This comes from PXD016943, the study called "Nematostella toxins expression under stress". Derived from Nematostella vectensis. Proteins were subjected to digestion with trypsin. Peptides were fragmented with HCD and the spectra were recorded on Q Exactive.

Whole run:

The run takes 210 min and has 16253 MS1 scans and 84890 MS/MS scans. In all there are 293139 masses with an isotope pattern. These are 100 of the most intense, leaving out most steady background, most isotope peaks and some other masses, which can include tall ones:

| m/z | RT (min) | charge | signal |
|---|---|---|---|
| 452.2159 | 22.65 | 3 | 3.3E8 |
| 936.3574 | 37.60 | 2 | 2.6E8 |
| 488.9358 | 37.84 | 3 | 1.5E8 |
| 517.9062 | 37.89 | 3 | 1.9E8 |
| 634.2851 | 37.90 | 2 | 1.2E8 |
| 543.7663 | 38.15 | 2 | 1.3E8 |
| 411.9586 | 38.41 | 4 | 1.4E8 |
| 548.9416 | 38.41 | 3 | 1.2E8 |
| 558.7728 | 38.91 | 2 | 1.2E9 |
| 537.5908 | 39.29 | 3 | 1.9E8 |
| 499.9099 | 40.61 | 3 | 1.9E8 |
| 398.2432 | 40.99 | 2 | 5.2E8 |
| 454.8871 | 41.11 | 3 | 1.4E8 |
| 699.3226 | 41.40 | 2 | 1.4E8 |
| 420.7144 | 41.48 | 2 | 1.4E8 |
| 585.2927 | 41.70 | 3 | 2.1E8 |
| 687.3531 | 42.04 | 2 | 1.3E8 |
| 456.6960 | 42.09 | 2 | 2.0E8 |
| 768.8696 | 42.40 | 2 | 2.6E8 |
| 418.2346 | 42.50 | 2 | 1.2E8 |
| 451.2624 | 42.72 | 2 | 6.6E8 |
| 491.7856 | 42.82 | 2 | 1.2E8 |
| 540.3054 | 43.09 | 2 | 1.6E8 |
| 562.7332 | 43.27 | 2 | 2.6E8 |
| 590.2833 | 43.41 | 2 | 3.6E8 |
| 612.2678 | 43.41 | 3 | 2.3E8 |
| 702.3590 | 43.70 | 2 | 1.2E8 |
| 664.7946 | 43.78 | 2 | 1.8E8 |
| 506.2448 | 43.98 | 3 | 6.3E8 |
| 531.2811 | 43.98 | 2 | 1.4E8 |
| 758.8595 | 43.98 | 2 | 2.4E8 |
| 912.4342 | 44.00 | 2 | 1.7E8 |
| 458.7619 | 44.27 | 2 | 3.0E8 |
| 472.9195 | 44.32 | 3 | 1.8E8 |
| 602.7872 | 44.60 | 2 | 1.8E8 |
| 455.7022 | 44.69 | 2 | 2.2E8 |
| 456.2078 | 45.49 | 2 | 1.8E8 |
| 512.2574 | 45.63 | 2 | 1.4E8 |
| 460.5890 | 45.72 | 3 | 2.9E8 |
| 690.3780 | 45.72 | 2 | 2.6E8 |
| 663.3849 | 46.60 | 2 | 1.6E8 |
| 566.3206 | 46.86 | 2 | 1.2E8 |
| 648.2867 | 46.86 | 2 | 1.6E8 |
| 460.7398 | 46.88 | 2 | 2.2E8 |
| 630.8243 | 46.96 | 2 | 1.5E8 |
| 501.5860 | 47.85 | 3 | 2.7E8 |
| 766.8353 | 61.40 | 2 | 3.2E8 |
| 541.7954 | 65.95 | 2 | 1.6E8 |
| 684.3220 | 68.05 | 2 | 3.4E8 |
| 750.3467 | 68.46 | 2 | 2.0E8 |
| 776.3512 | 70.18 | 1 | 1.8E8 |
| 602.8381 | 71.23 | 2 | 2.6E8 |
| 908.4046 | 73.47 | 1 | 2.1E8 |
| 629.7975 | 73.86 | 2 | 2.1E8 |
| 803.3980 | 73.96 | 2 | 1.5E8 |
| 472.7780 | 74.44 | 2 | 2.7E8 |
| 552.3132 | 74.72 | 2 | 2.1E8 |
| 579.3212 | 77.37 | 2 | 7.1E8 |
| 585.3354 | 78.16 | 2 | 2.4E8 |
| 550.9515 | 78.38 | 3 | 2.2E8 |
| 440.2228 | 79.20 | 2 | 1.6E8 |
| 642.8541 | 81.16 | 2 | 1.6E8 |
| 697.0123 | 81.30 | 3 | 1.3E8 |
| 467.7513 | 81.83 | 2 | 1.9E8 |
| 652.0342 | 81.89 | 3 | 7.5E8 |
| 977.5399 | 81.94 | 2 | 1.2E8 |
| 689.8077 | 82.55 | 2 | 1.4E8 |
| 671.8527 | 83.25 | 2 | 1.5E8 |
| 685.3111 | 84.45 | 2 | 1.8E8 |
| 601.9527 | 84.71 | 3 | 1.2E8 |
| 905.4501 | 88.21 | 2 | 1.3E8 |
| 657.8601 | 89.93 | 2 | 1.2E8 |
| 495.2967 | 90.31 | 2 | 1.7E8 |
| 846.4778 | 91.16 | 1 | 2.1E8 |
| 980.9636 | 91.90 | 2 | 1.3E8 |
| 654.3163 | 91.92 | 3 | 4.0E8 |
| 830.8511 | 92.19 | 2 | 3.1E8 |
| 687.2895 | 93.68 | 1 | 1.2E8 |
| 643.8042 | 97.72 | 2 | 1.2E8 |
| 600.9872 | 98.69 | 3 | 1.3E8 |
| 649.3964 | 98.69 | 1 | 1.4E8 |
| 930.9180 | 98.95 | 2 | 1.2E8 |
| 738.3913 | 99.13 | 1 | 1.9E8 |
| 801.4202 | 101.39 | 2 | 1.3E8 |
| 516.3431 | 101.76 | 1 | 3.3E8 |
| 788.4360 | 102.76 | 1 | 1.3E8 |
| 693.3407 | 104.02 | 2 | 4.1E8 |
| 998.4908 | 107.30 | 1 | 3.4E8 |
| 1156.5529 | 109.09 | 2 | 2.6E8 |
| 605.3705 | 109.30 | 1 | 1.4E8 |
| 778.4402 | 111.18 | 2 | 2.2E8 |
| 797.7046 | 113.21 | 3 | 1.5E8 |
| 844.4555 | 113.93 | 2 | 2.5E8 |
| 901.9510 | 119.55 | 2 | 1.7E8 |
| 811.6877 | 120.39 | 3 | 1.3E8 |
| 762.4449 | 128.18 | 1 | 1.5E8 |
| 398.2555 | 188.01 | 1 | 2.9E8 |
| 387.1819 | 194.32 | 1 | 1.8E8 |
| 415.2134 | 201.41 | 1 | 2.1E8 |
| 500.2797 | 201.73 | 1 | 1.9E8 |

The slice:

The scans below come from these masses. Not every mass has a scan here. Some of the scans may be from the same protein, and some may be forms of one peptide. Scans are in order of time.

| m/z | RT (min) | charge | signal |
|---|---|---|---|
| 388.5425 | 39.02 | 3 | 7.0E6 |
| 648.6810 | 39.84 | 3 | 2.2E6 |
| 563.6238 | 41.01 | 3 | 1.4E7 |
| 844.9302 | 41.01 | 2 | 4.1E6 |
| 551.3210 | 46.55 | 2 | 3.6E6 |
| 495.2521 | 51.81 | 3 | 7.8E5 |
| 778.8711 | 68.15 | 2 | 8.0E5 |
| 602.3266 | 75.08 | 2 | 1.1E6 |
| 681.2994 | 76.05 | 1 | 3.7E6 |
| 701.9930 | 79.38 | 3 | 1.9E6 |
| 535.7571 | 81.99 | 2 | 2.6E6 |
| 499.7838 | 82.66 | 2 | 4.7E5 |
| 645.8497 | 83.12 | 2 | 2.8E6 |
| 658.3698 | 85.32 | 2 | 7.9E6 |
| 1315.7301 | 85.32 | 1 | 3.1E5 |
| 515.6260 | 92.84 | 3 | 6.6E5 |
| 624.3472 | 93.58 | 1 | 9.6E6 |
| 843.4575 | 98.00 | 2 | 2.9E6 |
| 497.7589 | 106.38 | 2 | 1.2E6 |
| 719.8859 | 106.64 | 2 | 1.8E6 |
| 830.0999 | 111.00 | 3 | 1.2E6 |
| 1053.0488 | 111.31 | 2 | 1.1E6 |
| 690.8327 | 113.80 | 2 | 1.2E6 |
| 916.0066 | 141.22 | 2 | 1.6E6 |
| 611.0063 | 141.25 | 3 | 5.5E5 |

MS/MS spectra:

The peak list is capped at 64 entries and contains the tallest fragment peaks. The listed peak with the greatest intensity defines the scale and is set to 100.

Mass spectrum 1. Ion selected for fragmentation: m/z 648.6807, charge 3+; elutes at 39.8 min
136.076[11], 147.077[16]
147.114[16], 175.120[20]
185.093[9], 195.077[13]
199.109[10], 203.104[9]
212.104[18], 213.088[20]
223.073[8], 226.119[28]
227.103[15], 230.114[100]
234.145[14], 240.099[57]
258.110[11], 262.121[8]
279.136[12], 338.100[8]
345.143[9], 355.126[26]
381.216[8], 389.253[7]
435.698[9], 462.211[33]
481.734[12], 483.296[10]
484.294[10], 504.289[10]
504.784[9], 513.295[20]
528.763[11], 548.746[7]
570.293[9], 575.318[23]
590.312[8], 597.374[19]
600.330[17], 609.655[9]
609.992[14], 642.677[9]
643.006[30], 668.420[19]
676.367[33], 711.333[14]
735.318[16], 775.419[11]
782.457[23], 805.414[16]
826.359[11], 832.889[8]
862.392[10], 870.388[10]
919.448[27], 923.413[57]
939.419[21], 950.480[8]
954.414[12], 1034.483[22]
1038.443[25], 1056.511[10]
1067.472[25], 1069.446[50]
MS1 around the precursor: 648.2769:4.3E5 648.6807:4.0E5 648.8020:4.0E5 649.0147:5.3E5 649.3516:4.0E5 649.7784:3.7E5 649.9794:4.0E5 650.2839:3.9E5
Assignments: 175.120 y1+ | 345.143 internal NET | 389.253 y3+ | 484.294 b4+ | 504.289 b9-H2O++ | 504.784 b9-NH3++ | 513.295 b9++ | 575.318 y5+ | 597.374 b5+ | 642.677 p-H2O+++ | 643.006 p-NH3+++ | 668.420 b6+ | 676.367 y6+ | 782.457 b7+ | 805.414 y7+ | 919.448 y8+ | 1034.483 y9+
Match: VREVLANKDNETGETIR
Conf.: secure
Source protein: Stress-70 protein, mitochondrial (NEMVEDRAFT_v1g86017, A7RLN7)

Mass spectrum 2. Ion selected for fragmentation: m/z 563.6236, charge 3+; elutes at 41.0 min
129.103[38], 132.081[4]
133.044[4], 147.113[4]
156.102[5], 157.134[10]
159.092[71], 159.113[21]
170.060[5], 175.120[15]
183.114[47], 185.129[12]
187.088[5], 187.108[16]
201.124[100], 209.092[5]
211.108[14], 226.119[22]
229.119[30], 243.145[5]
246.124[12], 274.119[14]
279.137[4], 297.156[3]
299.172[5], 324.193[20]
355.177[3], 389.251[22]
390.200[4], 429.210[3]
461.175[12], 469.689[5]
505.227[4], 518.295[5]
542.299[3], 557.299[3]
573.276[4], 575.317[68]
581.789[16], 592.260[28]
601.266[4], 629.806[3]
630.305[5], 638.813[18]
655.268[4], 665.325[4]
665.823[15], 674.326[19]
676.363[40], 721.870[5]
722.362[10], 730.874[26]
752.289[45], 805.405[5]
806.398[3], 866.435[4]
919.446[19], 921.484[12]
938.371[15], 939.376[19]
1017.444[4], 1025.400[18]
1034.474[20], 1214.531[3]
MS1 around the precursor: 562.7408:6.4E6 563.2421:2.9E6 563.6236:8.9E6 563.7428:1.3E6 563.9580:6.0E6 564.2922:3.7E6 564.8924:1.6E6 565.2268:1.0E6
Relative to scan 1, this peptide measures about 255.17 Da lighter. Recurring here: that scan's y1+, y3+, y5+, y6+, y7+, y8+ and y9+. Shifted by that mass: scan 1's b4+ to 229.119 (b2+ here).
Assignments: 157.134 internal LA-CO | 175.120 y1+ | 185.129 internal LA | 201.124 a2+ | 211.108 b2-H2O+ | 229.119 b2+ | 243.145 internal NK | 299.172 internal LAN | 324.193 b3-H2O+ | 389.251 y3+ | 429.210 internal ANKD | 518.295 y4+ | 557.299 y5-H2O+ | 573.276 y10-NH3++ | 575.317 y5+ | 581.789 y10++ | 629.806 y11-H2O++ | 630.305 y11-NH3++ | 638.813 y11++ | 665.325 y12-H2O++ | 665.823 y12-NH3++ | 674.326 y12++ | 676.363 y6+ | 721.870 y13-H2O++ | 722.362 y13-NH3++ | 730.874 y13++ | 805.405 y7+ | 866.435 b8-H2O+ | 919.446 y8+ | 1017.444 y9-NH3+ | 1034.474 y9+
Match: EVLANKDNETGETIR
Conf.: secure
Source protein: Stress-70 protein, mitochondrial (NEMVEDRAFT_v1g86017, A7RLN7)

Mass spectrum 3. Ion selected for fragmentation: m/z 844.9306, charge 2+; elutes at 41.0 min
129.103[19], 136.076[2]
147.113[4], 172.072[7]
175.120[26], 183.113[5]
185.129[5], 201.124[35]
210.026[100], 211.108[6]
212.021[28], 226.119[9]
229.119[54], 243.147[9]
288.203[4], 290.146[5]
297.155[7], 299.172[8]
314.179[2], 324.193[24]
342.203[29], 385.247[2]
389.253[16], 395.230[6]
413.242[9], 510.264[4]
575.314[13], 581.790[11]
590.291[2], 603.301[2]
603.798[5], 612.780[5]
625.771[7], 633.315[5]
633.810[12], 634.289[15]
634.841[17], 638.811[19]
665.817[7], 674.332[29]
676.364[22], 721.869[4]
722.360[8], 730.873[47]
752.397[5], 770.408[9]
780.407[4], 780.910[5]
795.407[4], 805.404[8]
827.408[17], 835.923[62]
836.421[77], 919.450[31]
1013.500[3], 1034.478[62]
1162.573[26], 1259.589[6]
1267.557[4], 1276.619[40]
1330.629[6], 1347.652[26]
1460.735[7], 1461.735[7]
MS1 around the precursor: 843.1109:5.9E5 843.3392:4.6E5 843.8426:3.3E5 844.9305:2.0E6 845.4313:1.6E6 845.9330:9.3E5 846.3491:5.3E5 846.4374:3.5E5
Same neutral mass as scan 2, at another charge and at about the same time. Shared peaks include that scan's y6+, y7+, y8+, y9+, y10++, y11++, y12++ and y13++.
Assignments: 175.120 y1+ | 185.129 internal LA | 201.124 a2+ | 211.108 b2-H2O+ | 229.119 b2+ | 243.147 internal NK | 288.203 y2+ | 299.172 internal LAN | 324.193 b3-H2O+ | 342.203 b3+ | 385.247 a4+ | 389.253 y3+ | 395.230 b4-H2O+ | 413.242 b4+ | 575.314 y5+ | 581.790 y10++ | 638.811 y11++ | 665.817 y12-NH3++ | 674.332 y12++ | 676.364 y6+ | 721.869 y13-H2O++ | 722.360 y13-NH3++ | 730.873 y13++ | 752.397 b7-H2O+ | 770.408 b7+ | 780.407 y14++ | 780.910 y14++ isotope | 805.404 y7+ | 835.923 p-H2O++ | 836.421 p-NH3++ | 919.450 y8+ | 1013.500 b9+ | 1034.478 y9+ | 1162.573 y10+ | 1259.589 y11-NH3+ | 1276.619 y11+ | 1330.629 y12-NH3+ | 1347.652 y12+ | 1460.735 y13+ | 1461.735 y13+ isotope
Match: EVLANKDNETGETIR
Conf.: secure
Source protein: Stress-70 protein, mitochondrial (NEMVEDRAFT_v1g86017, A7RLN7)

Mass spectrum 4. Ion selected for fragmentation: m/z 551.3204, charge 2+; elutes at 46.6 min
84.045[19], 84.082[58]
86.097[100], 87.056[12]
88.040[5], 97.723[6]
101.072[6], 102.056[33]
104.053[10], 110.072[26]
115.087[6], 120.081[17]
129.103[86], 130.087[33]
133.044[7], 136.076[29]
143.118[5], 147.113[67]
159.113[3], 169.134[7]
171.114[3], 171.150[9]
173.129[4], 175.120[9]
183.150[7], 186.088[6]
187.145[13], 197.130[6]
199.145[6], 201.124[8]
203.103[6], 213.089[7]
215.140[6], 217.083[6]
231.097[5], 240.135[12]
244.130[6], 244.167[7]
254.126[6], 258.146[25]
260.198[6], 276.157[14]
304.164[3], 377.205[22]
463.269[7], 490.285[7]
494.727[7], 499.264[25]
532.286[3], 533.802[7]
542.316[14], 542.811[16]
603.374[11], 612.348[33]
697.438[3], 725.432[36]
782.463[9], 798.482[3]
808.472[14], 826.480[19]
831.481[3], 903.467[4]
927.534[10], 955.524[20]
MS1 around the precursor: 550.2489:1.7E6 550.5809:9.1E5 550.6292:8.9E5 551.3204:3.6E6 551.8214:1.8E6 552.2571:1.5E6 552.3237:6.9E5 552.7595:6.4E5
Assignments: 84.045 immonium E-H2O | 84.082 immonium K-NH3 | 86.097 immonium L/I | 88.040 immonium D | 101.072 a1+ | 102.056 immonium E | 129.103 y1-H2O+ | 130.087 y1-NH3+ | 147.113 y1+ | 187.145 internal LT-CO | 197.130 internal LT-H2O | 203.103 internal TE-CO | 213.089 internal TE-H2O | 215.140 internal LT | 231.097 internal TE | 258.146 y2-H2O+ | 276.157 y2+ | 377.205 y3+ | 490.285 y4+ | 542.316 p-H2O++ | 612.348 b5+ | 697.438 a6+ | 725.432 b6+ | 798.482 a7+ | 808.472 b7-H2O+ | 826.480 b7+ | 927.534 a8+ | 955.524 b8+
Match: QRDLVLTEK
Conf.: favoured
Could also be: QRDVLLTEK, outside chance
Source protein: C2H2-type domain-containing protein (NEMVEDRAFT_v1g216793, A7SSJ9), if the peptide is right

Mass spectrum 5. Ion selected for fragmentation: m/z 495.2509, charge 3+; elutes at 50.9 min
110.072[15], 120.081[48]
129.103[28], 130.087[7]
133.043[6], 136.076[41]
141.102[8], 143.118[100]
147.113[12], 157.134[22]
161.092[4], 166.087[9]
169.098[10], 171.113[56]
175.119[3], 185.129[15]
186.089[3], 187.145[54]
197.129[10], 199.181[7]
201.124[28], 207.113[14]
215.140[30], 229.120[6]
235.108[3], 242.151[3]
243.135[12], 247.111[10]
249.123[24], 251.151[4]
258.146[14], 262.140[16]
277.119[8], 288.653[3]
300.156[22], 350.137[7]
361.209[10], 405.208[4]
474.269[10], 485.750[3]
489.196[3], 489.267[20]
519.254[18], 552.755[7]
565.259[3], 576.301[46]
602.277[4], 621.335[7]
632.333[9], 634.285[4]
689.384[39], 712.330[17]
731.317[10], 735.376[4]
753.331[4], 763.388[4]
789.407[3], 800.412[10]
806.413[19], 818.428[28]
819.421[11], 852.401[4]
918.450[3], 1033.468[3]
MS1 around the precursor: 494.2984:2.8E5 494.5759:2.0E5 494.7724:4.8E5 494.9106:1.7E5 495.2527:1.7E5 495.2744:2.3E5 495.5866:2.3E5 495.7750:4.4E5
Assignments: 110.072 immonium H | 129.103 y1-H2O+ | 130.087 y1-NH3+ | 133.043 immonium C(cam) | 147.113 y1+ | 201.124 a2+ | 229.120 b2+ | 405.208 y4+ | 519.254 y5+ | 632.333 y6+ | 753.331 b6+ | 852.401 b7+
Match: DLNHIC[+57.0215]VINNSGK
Conf.: probable
Source protein: Hypoxanthine phosphoribosyltransferase (NEMVEDRAFT_v1g131270, A7STM7)
Likely interfering peptide: GLELSGAVDK [z=2] - 171.113 b2+ | 262.140 y2+ | 300.156 b3+ | 361.209 y3+ | 489.267 y5+ | 576.301 y6+ | 689.384 y7+ | 818.428 y8+

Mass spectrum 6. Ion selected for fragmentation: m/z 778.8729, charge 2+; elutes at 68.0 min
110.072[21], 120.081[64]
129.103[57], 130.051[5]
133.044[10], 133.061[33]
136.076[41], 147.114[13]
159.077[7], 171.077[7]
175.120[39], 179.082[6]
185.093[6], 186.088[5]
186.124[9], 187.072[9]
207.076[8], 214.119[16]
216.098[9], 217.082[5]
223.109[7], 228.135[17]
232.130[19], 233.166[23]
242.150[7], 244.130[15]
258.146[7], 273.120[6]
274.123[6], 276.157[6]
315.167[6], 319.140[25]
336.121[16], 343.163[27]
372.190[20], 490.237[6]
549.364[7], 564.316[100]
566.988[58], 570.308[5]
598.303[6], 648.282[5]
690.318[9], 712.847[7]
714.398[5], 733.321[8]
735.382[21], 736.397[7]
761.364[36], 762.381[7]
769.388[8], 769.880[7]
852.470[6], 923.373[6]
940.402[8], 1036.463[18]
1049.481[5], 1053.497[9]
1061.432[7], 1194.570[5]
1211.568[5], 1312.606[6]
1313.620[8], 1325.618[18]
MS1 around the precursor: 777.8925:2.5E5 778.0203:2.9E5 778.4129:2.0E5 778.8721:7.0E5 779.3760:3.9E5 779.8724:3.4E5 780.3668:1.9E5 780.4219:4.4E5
Assignments: 133.061 y1+ | 136.076 immonium Y | 214.119 y2-H2O+ | 232.130 y2+ | 490.237 b4+ | 690.318 b6+ | 712.847 b13++ | 762.381 y7-H2O+ | 940.402 b8+ | 1036.463 b9-NH3+ | 1053.497 b9+ | 1211.568 b11+ | 1325.618 b12+
Match: MKETAESYLGTNVN
Conf.: secure
Source protein: Stress-70 protein, mitochondrial (NEMVEDRAFT_v1g86017, A7RLN7)

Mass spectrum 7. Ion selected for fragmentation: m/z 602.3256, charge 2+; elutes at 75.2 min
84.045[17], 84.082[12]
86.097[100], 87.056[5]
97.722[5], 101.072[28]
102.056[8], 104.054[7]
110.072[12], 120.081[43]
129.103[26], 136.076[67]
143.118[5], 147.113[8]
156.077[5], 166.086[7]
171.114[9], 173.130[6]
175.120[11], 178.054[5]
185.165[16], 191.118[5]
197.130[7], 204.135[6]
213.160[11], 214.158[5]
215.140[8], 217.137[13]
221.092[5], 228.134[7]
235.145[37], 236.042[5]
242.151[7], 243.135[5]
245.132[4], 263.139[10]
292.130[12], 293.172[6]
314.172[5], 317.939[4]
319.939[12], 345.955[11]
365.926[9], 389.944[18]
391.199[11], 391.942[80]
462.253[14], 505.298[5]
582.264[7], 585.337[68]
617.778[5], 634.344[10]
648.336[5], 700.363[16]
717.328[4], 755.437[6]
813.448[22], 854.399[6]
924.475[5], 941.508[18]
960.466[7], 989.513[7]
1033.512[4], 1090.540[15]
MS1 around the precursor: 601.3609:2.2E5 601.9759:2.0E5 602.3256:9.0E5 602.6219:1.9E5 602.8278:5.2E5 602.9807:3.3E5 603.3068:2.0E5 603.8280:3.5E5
Assignments: 84.045 immonium E-H2O | 84.082 immonium K-NH3 | 86.097 immonium L/I | 87.056 immonium N | 102.056 immonium E | 129.103 y1-H2O+ | 143.118 a2+ | 147.113 y1+ | 171.114 b2+ | 204.135 y2+ | 228.134 b3+ | 505.298 y5+ | 634.344 y6+ | 1033.512 y10+ | 1090.540 y11+
Match: IGGDNLESLTGK
Conf.: favoured
Source protein: Hypoxanthine phosphoribosyltransferase (NEMVEDRAFT_v1g131270, A7STM7), if the peptide is right

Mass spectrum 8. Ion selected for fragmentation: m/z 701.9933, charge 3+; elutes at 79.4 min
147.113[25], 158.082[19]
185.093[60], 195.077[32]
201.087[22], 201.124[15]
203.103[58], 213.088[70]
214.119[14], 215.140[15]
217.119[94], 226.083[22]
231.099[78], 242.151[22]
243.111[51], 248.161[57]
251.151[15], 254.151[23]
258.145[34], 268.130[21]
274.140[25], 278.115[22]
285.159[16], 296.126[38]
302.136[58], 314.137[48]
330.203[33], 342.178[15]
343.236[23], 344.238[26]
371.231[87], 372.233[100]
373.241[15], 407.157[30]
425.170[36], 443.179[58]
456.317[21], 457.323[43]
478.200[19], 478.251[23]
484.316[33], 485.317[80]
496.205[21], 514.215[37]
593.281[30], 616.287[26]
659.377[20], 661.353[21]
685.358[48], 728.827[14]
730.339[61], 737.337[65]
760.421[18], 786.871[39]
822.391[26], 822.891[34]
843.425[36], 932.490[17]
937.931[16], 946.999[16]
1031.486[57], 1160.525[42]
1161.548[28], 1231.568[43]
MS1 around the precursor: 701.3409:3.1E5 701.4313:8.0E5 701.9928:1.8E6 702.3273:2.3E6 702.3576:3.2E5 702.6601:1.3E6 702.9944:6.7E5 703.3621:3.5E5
Assignments: 147.113 y1+ | 203.103 a2+ | 213.088 b2-H2O+ | 231.099 b2+ | 248.161 y2+ | 285.159 internal AVN | 302.136 internal TEA | 314.137 b3-H2O+ | 342.178 internal VNQ | 443.179 b4-H2O+ | 478.251 y4+ | 514.215 b5-H2O+ | 593.281 y5+ | 616.287 y11++ | 728.827 y13-NH3++ | 730.339 y6+ | 737.337 y13++ | 786.871 y14++ | 822.391 y15++ | 822.891 y15++ isotope | 843.425 y7+ | 1031.486 y9+ | 1160.525 y10+ | 1231.568 y11+
Match: ETTEAVNQAEGMIHDTETK
Conf.: secure
Source protein: Stress-70 protein, mitochondrial (NEMVEDRAFT_v1g86017, A7RLN7)

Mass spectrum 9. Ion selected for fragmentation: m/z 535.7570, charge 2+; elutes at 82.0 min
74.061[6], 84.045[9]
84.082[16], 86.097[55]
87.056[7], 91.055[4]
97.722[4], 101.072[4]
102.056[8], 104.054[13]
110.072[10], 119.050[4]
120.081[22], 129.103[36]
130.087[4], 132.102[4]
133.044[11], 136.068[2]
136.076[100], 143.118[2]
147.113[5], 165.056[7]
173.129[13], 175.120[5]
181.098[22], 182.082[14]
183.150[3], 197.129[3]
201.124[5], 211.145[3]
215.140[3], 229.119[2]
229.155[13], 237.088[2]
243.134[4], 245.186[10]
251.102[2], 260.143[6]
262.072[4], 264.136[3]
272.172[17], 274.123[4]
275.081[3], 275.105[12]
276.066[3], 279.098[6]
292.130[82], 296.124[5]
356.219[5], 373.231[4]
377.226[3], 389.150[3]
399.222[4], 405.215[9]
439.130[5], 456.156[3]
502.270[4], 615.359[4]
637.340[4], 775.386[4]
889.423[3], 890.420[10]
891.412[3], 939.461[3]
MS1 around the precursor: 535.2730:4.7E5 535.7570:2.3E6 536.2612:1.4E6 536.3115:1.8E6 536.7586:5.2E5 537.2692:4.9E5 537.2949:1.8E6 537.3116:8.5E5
Assignments: 84.045 immonium E-H2O | 84.082 immonium K-NH3 | 86.097 immonium L/I | 87.056 immonium N | 102.056 immonium E | 104.054 immonium M | 133.044 immonium C(cam) | 136.076 immonium Y | 182.082 y1+ | 260.143 b2+ | 279.098 y2-NH3+ | 296.124 y2+ | 356.219 internal LEL | 373.231 b3+ | 439.130 y3-NH3+ | 456.156 y3+ | 502.270 b4+ | 615.359 b5+ | 775.386 b6+ | 889.423 b7+ | 939.461 y7+
Match: MKLELC[+57.0215]NY
Conf.: probable
Source protein: Large ribosomal subunit protein eL24 (NEMVEDRAFT_v1g247521, A7SUQ5)

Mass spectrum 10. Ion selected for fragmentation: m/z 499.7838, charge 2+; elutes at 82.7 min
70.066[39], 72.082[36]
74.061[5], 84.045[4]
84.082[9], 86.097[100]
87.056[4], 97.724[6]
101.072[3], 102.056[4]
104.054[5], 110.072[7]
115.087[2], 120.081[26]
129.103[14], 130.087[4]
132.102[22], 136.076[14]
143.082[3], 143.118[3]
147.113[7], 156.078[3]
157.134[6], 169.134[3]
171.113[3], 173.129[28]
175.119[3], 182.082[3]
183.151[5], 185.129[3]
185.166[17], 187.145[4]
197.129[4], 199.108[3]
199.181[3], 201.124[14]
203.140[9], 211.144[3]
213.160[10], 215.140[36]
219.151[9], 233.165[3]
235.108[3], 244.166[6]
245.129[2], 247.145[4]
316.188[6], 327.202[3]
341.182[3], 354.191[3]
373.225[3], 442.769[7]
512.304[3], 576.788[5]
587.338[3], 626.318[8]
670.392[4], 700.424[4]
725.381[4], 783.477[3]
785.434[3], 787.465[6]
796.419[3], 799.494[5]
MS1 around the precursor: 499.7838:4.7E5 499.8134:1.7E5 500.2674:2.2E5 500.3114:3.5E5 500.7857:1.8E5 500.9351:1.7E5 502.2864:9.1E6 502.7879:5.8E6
Assignments: 70.066 immonium P | 72.082 immonium V | 74.061 immonium T | 84.045 immonium E-H2O | 86.097 immonium L/I | 87.056 immonium N | 102.056 immonium E | 115.087 internal AA-CO | 132.102 y1+ | 143.082 internal AA | 171.113 internal PT-CO | 185.129 y2-H2O+ | 185.166 a2+ | 199.108 internal PT | 203.140 y2+ | 213.160 b2+ | 327.202 b3+ | 341.182 internal PTAA | 725.381 b7+ | 796.419 b8+
Match: VINEPTAAAL
Conf.: uncertain
Source protein: Stress-70 protein, mitochondrial (NEMVEDRAFT_v1g86017, A7RLN7), if the peptide is right

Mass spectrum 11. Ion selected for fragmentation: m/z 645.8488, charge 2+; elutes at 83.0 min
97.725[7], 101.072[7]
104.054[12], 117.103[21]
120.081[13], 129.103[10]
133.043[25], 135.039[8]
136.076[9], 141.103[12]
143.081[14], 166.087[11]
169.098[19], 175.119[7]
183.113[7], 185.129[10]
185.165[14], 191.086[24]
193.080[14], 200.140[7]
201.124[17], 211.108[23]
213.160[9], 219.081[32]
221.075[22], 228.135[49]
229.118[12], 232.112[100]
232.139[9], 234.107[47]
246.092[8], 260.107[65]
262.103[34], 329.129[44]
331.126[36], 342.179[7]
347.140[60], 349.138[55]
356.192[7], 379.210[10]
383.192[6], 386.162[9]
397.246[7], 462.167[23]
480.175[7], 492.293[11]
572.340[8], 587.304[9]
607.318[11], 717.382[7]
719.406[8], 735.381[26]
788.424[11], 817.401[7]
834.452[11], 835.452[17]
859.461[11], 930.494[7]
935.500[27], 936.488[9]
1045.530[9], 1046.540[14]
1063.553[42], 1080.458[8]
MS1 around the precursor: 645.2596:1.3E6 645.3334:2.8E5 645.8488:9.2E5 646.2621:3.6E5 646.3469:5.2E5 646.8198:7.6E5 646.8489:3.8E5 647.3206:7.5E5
Assignments: 101.072 immonium Q | 120.081 immonium F | 175.119 y1+ | 200.140 a2+ | 211.108 b2-NH3+ | 228.135 b2+ | 232.139 y2+ | 356.192 b3+ | 379.210 y3+ | 492.293 y4+ | 587.304 y10-H2O++ | 607.318 y5+ | 735.381 y6+ | 834.452 y7+ | 935.500 y8+ | 1045.530 y9-H2O+ | 1046.540 y9-NH3+ | 1063.553 y9+
Match: VQQTVQDIFGR
Conf.: secure
Source protein: Stress-70 protein, mitochondrial (NEMVEDRAFT_v1g86017, A7RLN7)

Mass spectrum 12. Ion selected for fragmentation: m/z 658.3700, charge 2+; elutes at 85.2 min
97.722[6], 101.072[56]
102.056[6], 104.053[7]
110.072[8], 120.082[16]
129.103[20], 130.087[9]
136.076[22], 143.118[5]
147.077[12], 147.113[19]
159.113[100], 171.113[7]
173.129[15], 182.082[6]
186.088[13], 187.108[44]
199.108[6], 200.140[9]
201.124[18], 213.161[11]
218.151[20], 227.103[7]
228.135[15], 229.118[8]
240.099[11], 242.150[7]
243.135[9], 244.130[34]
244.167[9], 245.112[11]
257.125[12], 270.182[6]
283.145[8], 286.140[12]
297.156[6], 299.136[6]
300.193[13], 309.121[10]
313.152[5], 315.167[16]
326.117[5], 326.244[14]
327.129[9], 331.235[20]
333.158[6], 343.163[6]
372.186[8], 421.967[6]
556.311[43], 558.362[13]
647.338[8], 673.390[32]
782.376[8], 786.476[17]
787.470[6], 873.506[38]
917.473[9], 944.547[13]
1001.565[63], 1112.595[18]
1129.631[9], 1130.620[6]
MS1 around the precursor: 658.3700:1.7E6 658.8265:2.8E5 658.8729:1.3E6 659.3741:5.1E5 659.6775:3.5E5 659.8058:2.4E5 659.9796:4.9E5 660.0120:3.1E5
Assignments: 101.072 immonium Q | 129.103 y1-H2O+ | 130.087 y1-NH3+ | 147.113 y1+ | 159.113 a2+ | 186.088 internal QG | 187.108 b2+ | 200.140 y2-H2O+ | 201.124 y2-NH3+ | 218.151 y2+ | 228.135 internal VQ | 229.118 internal LD | 257.125 internal QGA | 297.156 b3-H2O+ | 315.167 b3+ | 331.235 y3+ | 343.163 internal LDN | 372.186 b4+ | 556.311 y11-H2O++ | 558.362 y5+ | 673.390 y6+ | 786.476 y7+ | 873.506 y8+ | 944.547 y9+ | 1001.565 y10+ | 1112.595 y11-NH3+ | 1129.631 y11+
Match: SVQGASLDNILAK
Conf.: secure
Source protein: Large ribosomal subunit protein eL24 (NEMVEDRAFT_v1g247521, A7SUQ5)

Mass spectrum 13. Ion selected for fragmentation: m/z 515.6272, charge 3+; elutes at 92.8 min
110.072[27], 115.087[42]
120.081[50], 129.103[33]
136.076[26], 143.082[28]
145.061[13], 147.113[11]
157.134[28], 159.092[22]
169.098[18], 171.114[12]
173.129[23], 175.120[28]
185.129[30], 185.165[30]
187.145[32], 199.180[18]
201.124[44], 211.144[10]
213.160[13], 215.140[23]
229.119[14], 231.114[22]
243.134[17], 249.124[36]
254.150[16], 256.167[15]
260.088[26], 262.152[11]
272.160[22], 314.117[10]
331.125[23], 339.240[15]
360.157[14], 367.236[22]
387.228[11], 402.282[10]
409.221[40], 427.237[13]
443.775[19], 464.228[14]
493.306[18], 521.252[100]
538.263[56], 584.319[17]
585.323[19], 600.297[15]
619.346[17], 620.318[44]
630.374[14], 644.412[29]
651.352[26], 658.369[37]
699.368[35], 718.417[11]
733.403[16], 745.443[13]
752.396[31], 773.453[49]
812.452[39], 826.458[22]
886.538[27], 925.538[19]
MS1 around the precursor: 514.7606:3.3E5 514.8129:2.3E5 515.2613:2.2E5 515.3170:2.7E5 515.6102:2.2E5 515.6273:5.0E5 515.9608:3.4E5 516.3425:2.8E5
Assignments: 169.098 b2-NH3+ | 175.120 y1+ | 464.228 y4+ | 521.252 y5+ | 600.297 b6+ | 620.318 y6+ | 699.368 b7+ | 733.403 y7+ | 812.452 b8+ | 925.538 b9+
Match: KGEIGDVLLVGGMTR
Conf.: secure
Source protein: Stress-70 protein, mitochondrial (NEMVEDRAFT_v1g86017, A7RLN7)

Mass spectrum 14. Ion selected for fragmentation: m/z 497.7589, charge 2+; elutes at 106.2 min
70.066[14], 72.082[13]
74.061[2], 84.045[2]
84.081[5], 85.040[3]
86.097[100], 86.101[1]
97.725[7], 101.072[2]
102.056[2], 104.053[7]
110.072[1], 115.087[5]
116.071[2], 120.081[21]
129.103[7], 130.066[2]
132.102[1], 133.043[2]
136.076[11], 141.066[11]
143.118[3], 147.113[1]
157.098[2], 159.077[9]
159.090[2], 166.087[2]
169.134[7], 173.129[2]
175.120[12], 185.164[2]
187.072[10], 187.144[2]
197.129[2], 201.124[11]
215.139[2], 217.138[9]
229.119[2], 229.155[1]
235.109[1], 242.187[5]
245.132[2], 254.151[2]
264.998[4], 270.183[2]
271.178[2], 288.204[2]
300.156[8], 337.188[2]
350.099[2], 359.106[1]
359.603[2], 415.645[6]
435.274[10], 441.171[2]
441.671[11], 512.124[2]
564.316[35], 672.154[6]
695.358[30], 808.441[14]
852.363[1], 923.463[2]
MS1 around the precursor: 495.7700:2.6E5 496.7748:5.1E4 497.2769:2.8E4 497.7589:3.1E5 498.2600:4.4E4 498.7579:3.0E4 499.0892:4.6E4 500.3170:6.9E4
Assignments: 84.045 immonium E-H2O | 86.097 immonium L/I | 102.056 immonium E | 104.053 immonium M | 120.081 immonium F | 159.077 a2+ | 175.120 y1+ | 187.072 b2+ | 201.124 internal DL-CO | 217.138 internal LM-CO | 229.119 internal DL | 245.132 internal LM | 271.178 y2-NH3+ | 288.204 y2+ | 300.156 b3+ | 435.274 y3+ | 564.316 y4+ | 695.358 y5+ | 808.441 y6+ | 923.463 y7+
Match: ADLMEFIR
Conf.: secure
Source protein: Hypoxanthine phosphoribosyltransferase (NEMVEDRAFT_v1g131270, A7STM7)

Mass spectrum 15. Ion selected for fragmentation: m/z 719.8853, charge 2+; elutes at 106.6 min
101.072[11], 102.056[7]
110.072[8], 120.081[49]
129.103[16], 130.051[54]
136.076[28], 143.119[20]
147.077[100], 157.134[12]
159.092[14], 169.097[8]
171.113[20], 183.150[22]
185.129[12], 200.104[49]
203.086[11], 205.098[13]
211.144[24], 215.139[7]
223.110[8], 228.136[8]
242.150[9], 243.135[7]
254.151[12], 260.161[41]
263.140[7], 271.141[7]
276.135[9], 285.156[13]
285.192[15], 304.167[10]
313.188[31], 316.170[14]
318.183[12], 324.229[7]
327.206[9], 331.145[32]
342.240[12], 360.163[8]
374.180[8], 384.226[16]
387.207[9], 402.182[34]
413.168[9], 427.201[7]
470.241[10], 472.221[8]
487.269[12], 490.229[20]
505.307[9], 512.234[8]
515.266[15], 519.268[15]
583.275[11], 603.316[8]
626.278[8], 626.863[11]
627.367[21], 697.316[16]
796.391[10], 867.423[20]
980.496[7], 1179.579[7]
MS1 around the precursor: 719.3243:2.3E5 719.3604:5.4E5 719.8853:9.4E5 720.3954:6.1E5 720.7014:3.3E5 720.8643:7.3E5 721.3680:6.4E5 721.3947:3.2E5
Assignments: 101.072 immonium Q | 102.056 immonium E | 130.051 y1-NH3+ | 143.119 a2+ | 147.077 y1+ | 171.113 b2+ | 200.104 internal GAA | 242.150 y2-H2O+ | 243.135 y2-NH3+ | 260.161 y2+ | 285.156 b3+ | 313.188 y3-H2O+ | 384.226 y4-H2O+ | 413.168 internal PDEA | 512.234 internal PDEAV | 583.275 internal PDEAVA | 626.278 b6+ | 697.316 b7+ | 796.391 b8+ | 867.423 b9+
Match: AVNPDEAVAIGAAIQ
Conf.: secure
Source protein: Stress-70 protein, mitochondrial (NEMVEDRAFT_v1g86017, A7RLN7)

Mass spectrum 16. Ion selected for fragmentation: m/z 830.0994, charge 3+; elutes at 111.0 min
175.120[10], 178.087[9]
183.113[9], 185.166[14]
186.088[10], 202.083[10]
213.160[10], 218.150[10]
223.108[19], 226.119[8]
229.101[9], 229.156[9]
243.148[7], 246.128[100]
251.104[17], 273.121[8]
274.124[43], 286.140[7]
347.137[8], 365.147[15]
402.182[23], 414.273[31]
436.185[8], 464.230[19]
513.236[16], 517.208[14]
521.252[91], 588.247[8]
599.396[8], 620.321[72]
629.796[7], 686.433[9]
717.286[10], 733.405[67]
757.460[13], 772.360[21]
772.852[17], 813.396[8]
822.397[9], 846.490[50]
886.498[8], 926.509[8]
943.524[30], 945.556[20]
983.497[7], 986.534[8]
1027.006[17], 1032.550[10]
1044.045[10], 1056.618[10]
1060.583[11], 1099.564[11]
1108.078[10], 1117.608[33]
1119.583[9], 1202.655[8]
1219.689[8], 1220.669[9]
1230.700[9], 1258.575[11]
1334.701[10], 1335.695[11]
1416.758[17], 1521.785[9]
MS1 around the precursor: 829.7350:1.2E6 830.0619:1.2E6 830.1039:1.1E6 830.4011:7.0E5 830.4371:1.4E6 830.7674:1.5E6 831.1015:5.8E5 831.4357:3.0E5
Compared with scan 13, the neutral mass is about 943.42 Da heavier. Shared peaks include that scan's y1+, y4+, y5+, y6+ and y7+.
Assignments: 175.120 y1+ | 185.166 internal VL-CO | 213.160 internal VL | 243.148 internal NK | 246.128 a2+ | 274.124 b2+ | 286.140 internal IGD | 347.137 internal GGMT | 402.182 b3+ | 464.230 y4+ | 517.208 b4+ | 521.252 y5+ | 588.247 b5+ | 620.321 y6+ | 629.796 b11++ | 717.286 b6+ | 733.405 y7+ | 772.360 b14++ | 846.490 y8+ | 886.498 y17++ | 945.556 y9+ | 986.534 y19++ | 1044.045 y20++ | 1060.583 y10+ | 1099.564 y21-NH3++ | 1108.078 y21++ | 1117.608 y11+ | 1230.700 y12+ | 1258.575 b11+ | 1416.758 y14+
Match: C[+57.0215]LQDAEINKGEIGDVLLVGGMTR
Conf.: secure
Source protein: Stress-70 protein, mitochondrial (NEMVEDRAFT_v1g86017, A7RLN7)
Likely interfering peptide: YSNASTDDLWDYLGEASGKPVAK [z=3] - 218.150 y2+ | 251.104 b2+ | 365.147 b3+ | 414.273 y4+ | 436.185 b4+ | 757.460 y8+ | 943.524 y10+ | 1334.701 y13+

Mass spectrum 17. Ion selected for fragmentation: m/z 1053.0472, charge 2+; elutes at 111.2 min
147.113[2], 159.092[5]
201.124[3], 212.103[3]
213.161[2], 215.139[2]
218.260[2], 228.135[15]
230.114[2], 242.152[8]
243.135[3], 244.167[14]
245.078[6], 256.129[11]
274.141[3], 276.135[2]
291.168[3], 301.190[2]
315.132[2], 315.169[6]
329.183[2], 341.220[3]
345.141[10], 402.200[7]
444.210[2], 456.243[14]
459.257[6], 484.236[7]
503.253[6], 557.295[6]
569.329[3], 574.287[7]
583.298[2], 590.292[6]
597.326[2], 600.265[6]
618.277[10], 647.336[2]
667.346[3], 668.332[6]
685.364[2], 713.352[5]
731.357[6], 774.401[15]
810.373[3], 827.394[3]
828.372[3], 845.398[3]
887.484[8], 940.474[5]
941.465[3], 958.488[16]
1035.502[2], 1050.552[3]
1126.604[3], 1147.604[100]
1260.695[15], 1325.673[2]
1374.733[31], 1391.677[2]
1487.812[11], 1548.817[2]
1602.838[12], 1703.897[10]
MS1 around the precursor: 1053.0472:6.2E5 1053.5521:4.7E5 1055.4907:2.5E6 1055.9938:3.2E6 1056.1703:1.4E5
Assignments: 147.113 y1+ | 201.124 internal TV | 212.103 internal QT-H2O | 215.139 internal IT | 228.135 internal VQ | 230.114 internal QT | 244.167 y2+ | 256.129 b3-H2O+ | 274.141 b3+ | 301.190 y3+ | 315.169 internal SVQ | 329.183 internal VQT | 341.220 internal INL | 345.141 internal QTD | 402.200 b4+ | 444.210 internal VQTD | 459.257 y5+ | 503.253 b5+ | 574.287 y6+ | 600.265 b6-H2O+ | 618.277 b6+ | 713.352 b7-H2O+ | 731.357 b7+ | 774.401 y8+ | 827.394 b8-H2O+ | 828.372 b8-NH3+ | 845.398 b8+ | 887.484 y9+ | 940.474 b9-H2O+ | 941.465 b9-NH3+ | 958.488 b9+ | 1050.552 y10+ | 1147.604 y11+ | 1260.695 y12+ | 1374.733 y13+ | 1487.812 y14+ | 1602.838 y15+ | 1703.897 y16+
Match: SSVQTDINLPYITVDASGPK
Conf.: secure
Source protein: Stress-70 protein, mitochondrial (NEMVEDRAFT_v1g86017, A7RLN7)

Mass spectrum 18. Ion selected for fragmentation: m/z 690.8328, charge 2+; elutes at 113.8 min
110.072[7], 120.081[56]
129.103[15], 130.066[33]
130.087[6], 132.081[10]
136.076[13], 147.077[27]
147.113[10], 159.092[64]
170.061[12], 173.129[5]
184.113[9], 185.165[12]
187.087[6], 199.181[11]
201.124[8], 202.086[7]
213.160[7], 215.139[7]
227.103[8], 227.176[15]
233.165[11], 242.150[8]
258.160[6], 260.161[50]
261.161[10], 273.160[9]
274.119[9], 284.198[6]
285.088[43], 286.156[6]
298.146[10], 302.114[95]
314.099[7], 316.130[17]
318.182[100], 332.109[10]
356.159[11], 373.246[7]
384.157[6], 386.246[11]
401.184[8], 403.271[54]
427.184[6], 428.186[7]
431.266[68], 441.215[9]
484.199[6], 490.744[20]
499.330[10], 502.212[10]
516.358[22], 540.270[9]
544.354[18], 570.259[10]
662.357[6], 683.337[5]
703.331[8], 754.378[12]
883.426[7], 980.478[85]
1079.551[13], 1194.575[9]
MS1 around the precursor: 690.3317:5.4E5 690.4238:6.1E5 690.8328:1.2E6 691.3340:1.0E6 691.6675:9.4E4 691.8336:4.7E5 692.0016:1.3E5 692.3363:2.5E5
Assignments: 129.103 y1-H2O+ | 130.087 y1-NH3+ | 136.076 immonium Y | 147.113 y1+ | 159.092 immonium W | 274.119 a2+ | 302.114 b2+ | 401.184 b3+ | 441.215 y3+ | 490.744 y8++ | 540.270 y9++ | 570.259 y4+ | 683.337 y5+ | 703.331 internal PEAIEY | 754.378 y6+ | 883.426 y7+ | 980.478 y8+ | 1079.551 y9+ | 1194.575 y10+
Match: WDVPEAIEYMK
Conf.: secure
Source protein: Mitochondrial enolase superfamily member 1 (NEMVEDRAFT_v1g157829, A7RF96)

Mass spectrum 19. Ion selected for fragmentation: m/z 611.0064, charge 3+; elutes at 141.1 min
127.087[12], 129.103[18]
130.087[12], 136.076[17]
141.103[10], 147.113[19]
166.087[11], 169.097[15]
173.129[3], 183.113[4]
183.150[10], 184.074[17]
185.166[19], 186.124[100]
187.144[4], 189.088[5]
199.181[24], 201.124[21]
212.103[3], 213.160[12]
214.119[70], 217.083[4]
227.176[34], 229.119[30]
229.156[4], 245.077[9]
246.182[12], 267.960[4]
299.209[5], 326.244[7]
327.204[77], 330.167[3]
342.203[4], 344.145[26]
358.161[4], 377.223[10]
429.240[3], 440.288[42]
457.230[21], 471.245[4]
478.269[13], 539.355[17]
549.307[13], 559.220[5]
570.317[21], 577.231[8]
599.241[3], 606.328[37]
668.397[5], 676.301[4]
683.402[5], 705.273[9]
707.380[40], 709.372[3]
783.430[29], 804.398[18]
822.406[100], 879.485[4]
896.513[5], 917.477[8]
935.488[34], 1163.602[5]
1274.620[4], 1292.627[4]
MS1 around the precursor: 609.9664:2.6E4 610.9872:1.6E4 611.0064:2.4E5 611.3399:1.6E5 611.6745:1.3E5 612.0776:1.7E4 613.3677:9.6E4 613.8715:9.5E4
Assignments: 129.103 y1-H2O+ | 130.087 y1-NH3+ | 147.113 y1+ | 185.166 internal VL-CO | 186.124 a2+ | 189.088 internal DT-CO | 199.181 internal LI-CO | 201.124 internal VE-CO | 213.160 internal VL | 214.119 b2+ | 217.083 internal DT | 227.176 internal LI | 229.119 internal VE | 229.156 y2-NH3+ | 245.077 internal ED | 246.182 y2+ | 299.209 a3+ | 326.244 internal VLI | 327.204 b3+ | 330.167 internal IDT | 342.203 internal IVE | 344.145 internal VED | 358.161 internal EDI | 377.223 y3+ | 440.288 b4+ | 457.230 internal IVED | 471.245 internal EDII | 478.269 y4+ | 539.355 b5+ | 549.307 y5+ | 606.328 y6+ | 668.397 b6+ | 707.380 y7+ | 783.430 b7+ | 804.398 y8-H2O+ | 822.406 y8+ | 879.485 b8-NH3+ | 896.513 b8+ | 917.477 y9-H2O+ | 935.488 y9+ | 1163.602 y11+
Match: NVLIVEDIIDTGATMVK
Conf.: secure
Source protein: Hypoxanthine phosphoribosyltransferase (NEMVEDRAFT_v1g131270, A7STM7)

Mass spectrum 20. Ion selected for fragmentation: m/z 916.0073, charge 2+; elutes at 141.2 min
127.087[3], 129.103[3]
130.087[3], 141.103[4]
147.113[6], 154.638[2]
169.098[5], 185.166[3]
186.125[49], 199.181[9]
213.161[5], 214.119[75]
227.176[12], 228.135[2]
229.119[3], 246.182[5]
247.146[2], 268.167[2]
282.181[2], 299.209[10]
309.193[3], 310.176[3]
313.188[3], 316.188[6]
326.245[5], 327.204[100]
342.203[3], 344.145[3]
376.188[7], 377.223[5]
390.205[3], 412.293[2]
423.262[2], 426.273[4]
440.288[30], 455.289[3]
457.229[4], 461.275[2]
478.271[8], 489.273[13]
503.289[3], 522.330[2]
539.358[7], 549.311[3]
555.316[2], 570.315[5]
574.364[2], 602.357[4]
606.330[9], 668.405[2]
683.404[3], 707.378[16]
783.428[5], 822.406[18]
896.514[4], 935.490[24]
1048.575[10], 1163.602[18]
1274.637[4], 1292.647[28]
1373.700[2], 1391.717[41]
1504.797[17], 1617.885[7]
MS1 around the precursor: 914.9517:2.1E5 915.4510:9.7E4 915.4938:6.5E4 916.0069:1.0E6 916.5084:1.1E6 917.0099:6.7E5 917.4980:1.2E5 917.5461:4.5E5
Same neutral mass as scan 19, at another charge and at about the same time. The peaks in common include scan 19's y3+, y4+, y5+, y6+, y7+, y8+, y9+ and y11+.
Assignments: 129.103 y1-H2O+ | 130.087 y1-NH3+ | 147.113 y1+ | 185.166 internal VL-CO | 186.125 a2+ | 199.181 internal LI-CO | 213.161 internal VL | 214.119 b2+ | 227.176 internal LI | 229.119 internal VE | 246.182 y2+ | 299.209 a3+ | 309.193 b3-H2O+ | 310.176 b3-NH3+ | 326.245 internal VLI | 327.204 b3+ | 342.203 internal IVE | 344.145 internal VED | 377.223 y3+ | 412.293 a4+ | 423.262 b4-NH3+ | 440.288 b4+ | 455.289 internal LIVE | 457.229 internal IVED | 478.271 y4+ | 522.330 b5-NH3+ | 539.358 b5+ | 549.311 y5+ | 606.330 y6+ | 668.405 b6+ | 707.378 y7+ | 783.428 b7+ | 822.406 y8+ | 896.514 b8+ | 935.490 y9+ | 1048.575 y10+ | 1163.602 y11+ | 1274.637 y12-H2O+ | 1292.647 y12+ | 1373.700 y13-H2O+ | 1391.717 y13+ | 1504.797 y14+ | 1617.885 y15+
Match: NVLIVEDIIDTGATMVK
Conf.: secure
Source protein: Hypoxanthine phosphoribosyltransferase (NEMVEDRAFT_v1g131270, A7STM7)

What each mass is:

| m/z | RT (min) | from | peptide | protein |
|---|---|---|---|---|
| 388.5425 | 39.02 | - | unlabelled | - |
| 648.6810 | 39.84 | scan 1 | VREVLANKDNETGETIR | Stress-70 protein, mitochondrial (A7RLN7) |
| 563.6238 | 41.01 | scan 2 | EVLANKDNETGETIR | Stress-70 protein, mitochondrial (A7RLN7) |
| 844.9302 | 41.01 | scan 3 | EVLANKDNETGETIR | Stress-70 protein, mitochondrial (A7RLN7) |
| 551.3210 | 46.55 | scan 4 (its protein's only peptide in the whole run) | QRDLVLTEK (uncertain) | C2H2-type domain-containing protein (A7SSJ9), if the peptide is right (rests on one peptide) |
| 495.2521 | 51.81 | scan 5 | DLNHIC[+57.0215]VINNSGK | Hypoxanthine phosphoribosyltransferase (A7STM7) |
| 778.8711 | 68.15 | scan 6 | MKETAESYLGTNVN | Stress-70 protein, mitochondrial (A7RLN7) |
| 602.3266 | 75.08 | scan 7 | IGGDNLESLTGK (uncertain) | Hypoxanthine phosphoribosyltransferase (A7STM7), if the peptide is right |
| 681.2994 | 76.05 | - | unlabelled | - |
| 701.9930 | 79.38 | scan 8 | ETTEAVNQAEGMIHDTETK | Stress-70 protein, mitochondrial (A7RLN7) |
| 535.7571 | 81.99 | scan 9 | MKLELC[+57.0215]NY | Large ribosomal subunit protein eL24 (A7SUQ5) |
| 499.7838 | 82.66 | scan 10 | VINEPTAAAL (only a guess) | Stress-70 protein, mitochondrial (A7RLN7), if the peptide is right |
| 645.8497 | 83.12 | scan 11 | VQQTVQDIFGR | Stress-70 protein, mitochondrial (A7RLN7) |
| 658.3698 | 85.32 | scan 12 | SVQGASLDNILAK | Large ribosomal subunit protein eL24 (A7SUQ5) |
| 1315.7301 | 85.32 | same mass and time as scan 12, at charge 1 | SVQGASLDNILAK | Large ribosomal subunit protein eL24 (A7SUQ5) |
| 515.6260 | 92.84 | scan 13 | KGEIGDVLLVGGMTR | Stress-70 protein, mitochondrial (A7RLN7) |
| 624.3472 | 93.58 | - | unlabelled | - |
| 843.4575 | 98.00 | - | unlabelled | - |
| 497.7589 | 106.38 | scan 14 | ADLMEFIR | Hypoxanthine phosphoribosyltransferase (A7STM7) |
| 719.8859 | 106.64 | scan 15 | AVNPDEAVAIGAAIQ | Stress-70 protein, mitochondrial (A7RLN7) |
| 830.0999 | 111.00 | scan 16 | C[+57.0215]LQDAEINKGEIGDVLLVGGMTR | Stress-70 protein, mitochondrial (A7RLN7) |
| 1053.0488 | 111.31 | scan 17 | SSVQTDINLPYITVDASGPK | Stress-70 protein, mitochondrial (A7RLN7) |
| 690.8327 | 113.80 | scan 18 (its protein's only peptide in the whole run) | WDVPEAIEYMK | Mitochondrial enolase superfamily member 1 (A7RF96) (rests on one peptide) |
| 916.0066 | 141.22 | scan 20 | NVLIVEDIIDTGATMVK | Hypoxanthine phosphoribosyltransferase (A7STM7) |
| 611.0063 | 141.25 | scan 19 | NVLIVEDIIDTGATMVK | Hypoxanthine phosphoribosyltransferase (A7STM7) |

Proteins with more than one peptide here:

- Scans 1, 2, 3, 6, 8, 11, 13, 15, 16 and 17: 9 peptides of Stress-70 protein, mitochondrial (NEMVEDRAFT_v1g86017, A7RLN7). These scans cover residues 133-146, 280-299, 328-350, 354-364, 369-383, 536-554 and 577-593 of its 643 residues. Scan 10 may belong here too.
- Scans 5, 14, 19 and 20: 3 peptides of Hypoxanthine phosphoribosyltransferase (NEMVEDRAFT_v1g131270, A7STM7). These scans cover residues 66-73, 119-135 and 191-203 of its 210 residues. Scan 7 may belong here too.
- Scans 9 and 12: 2 peptides of Large ribosomal subunit protein eL24 (NEMVEDRAFT_v1g247521, A7SUQ5). These scans cover residues 1-8 and 81-93 of its 154 residues.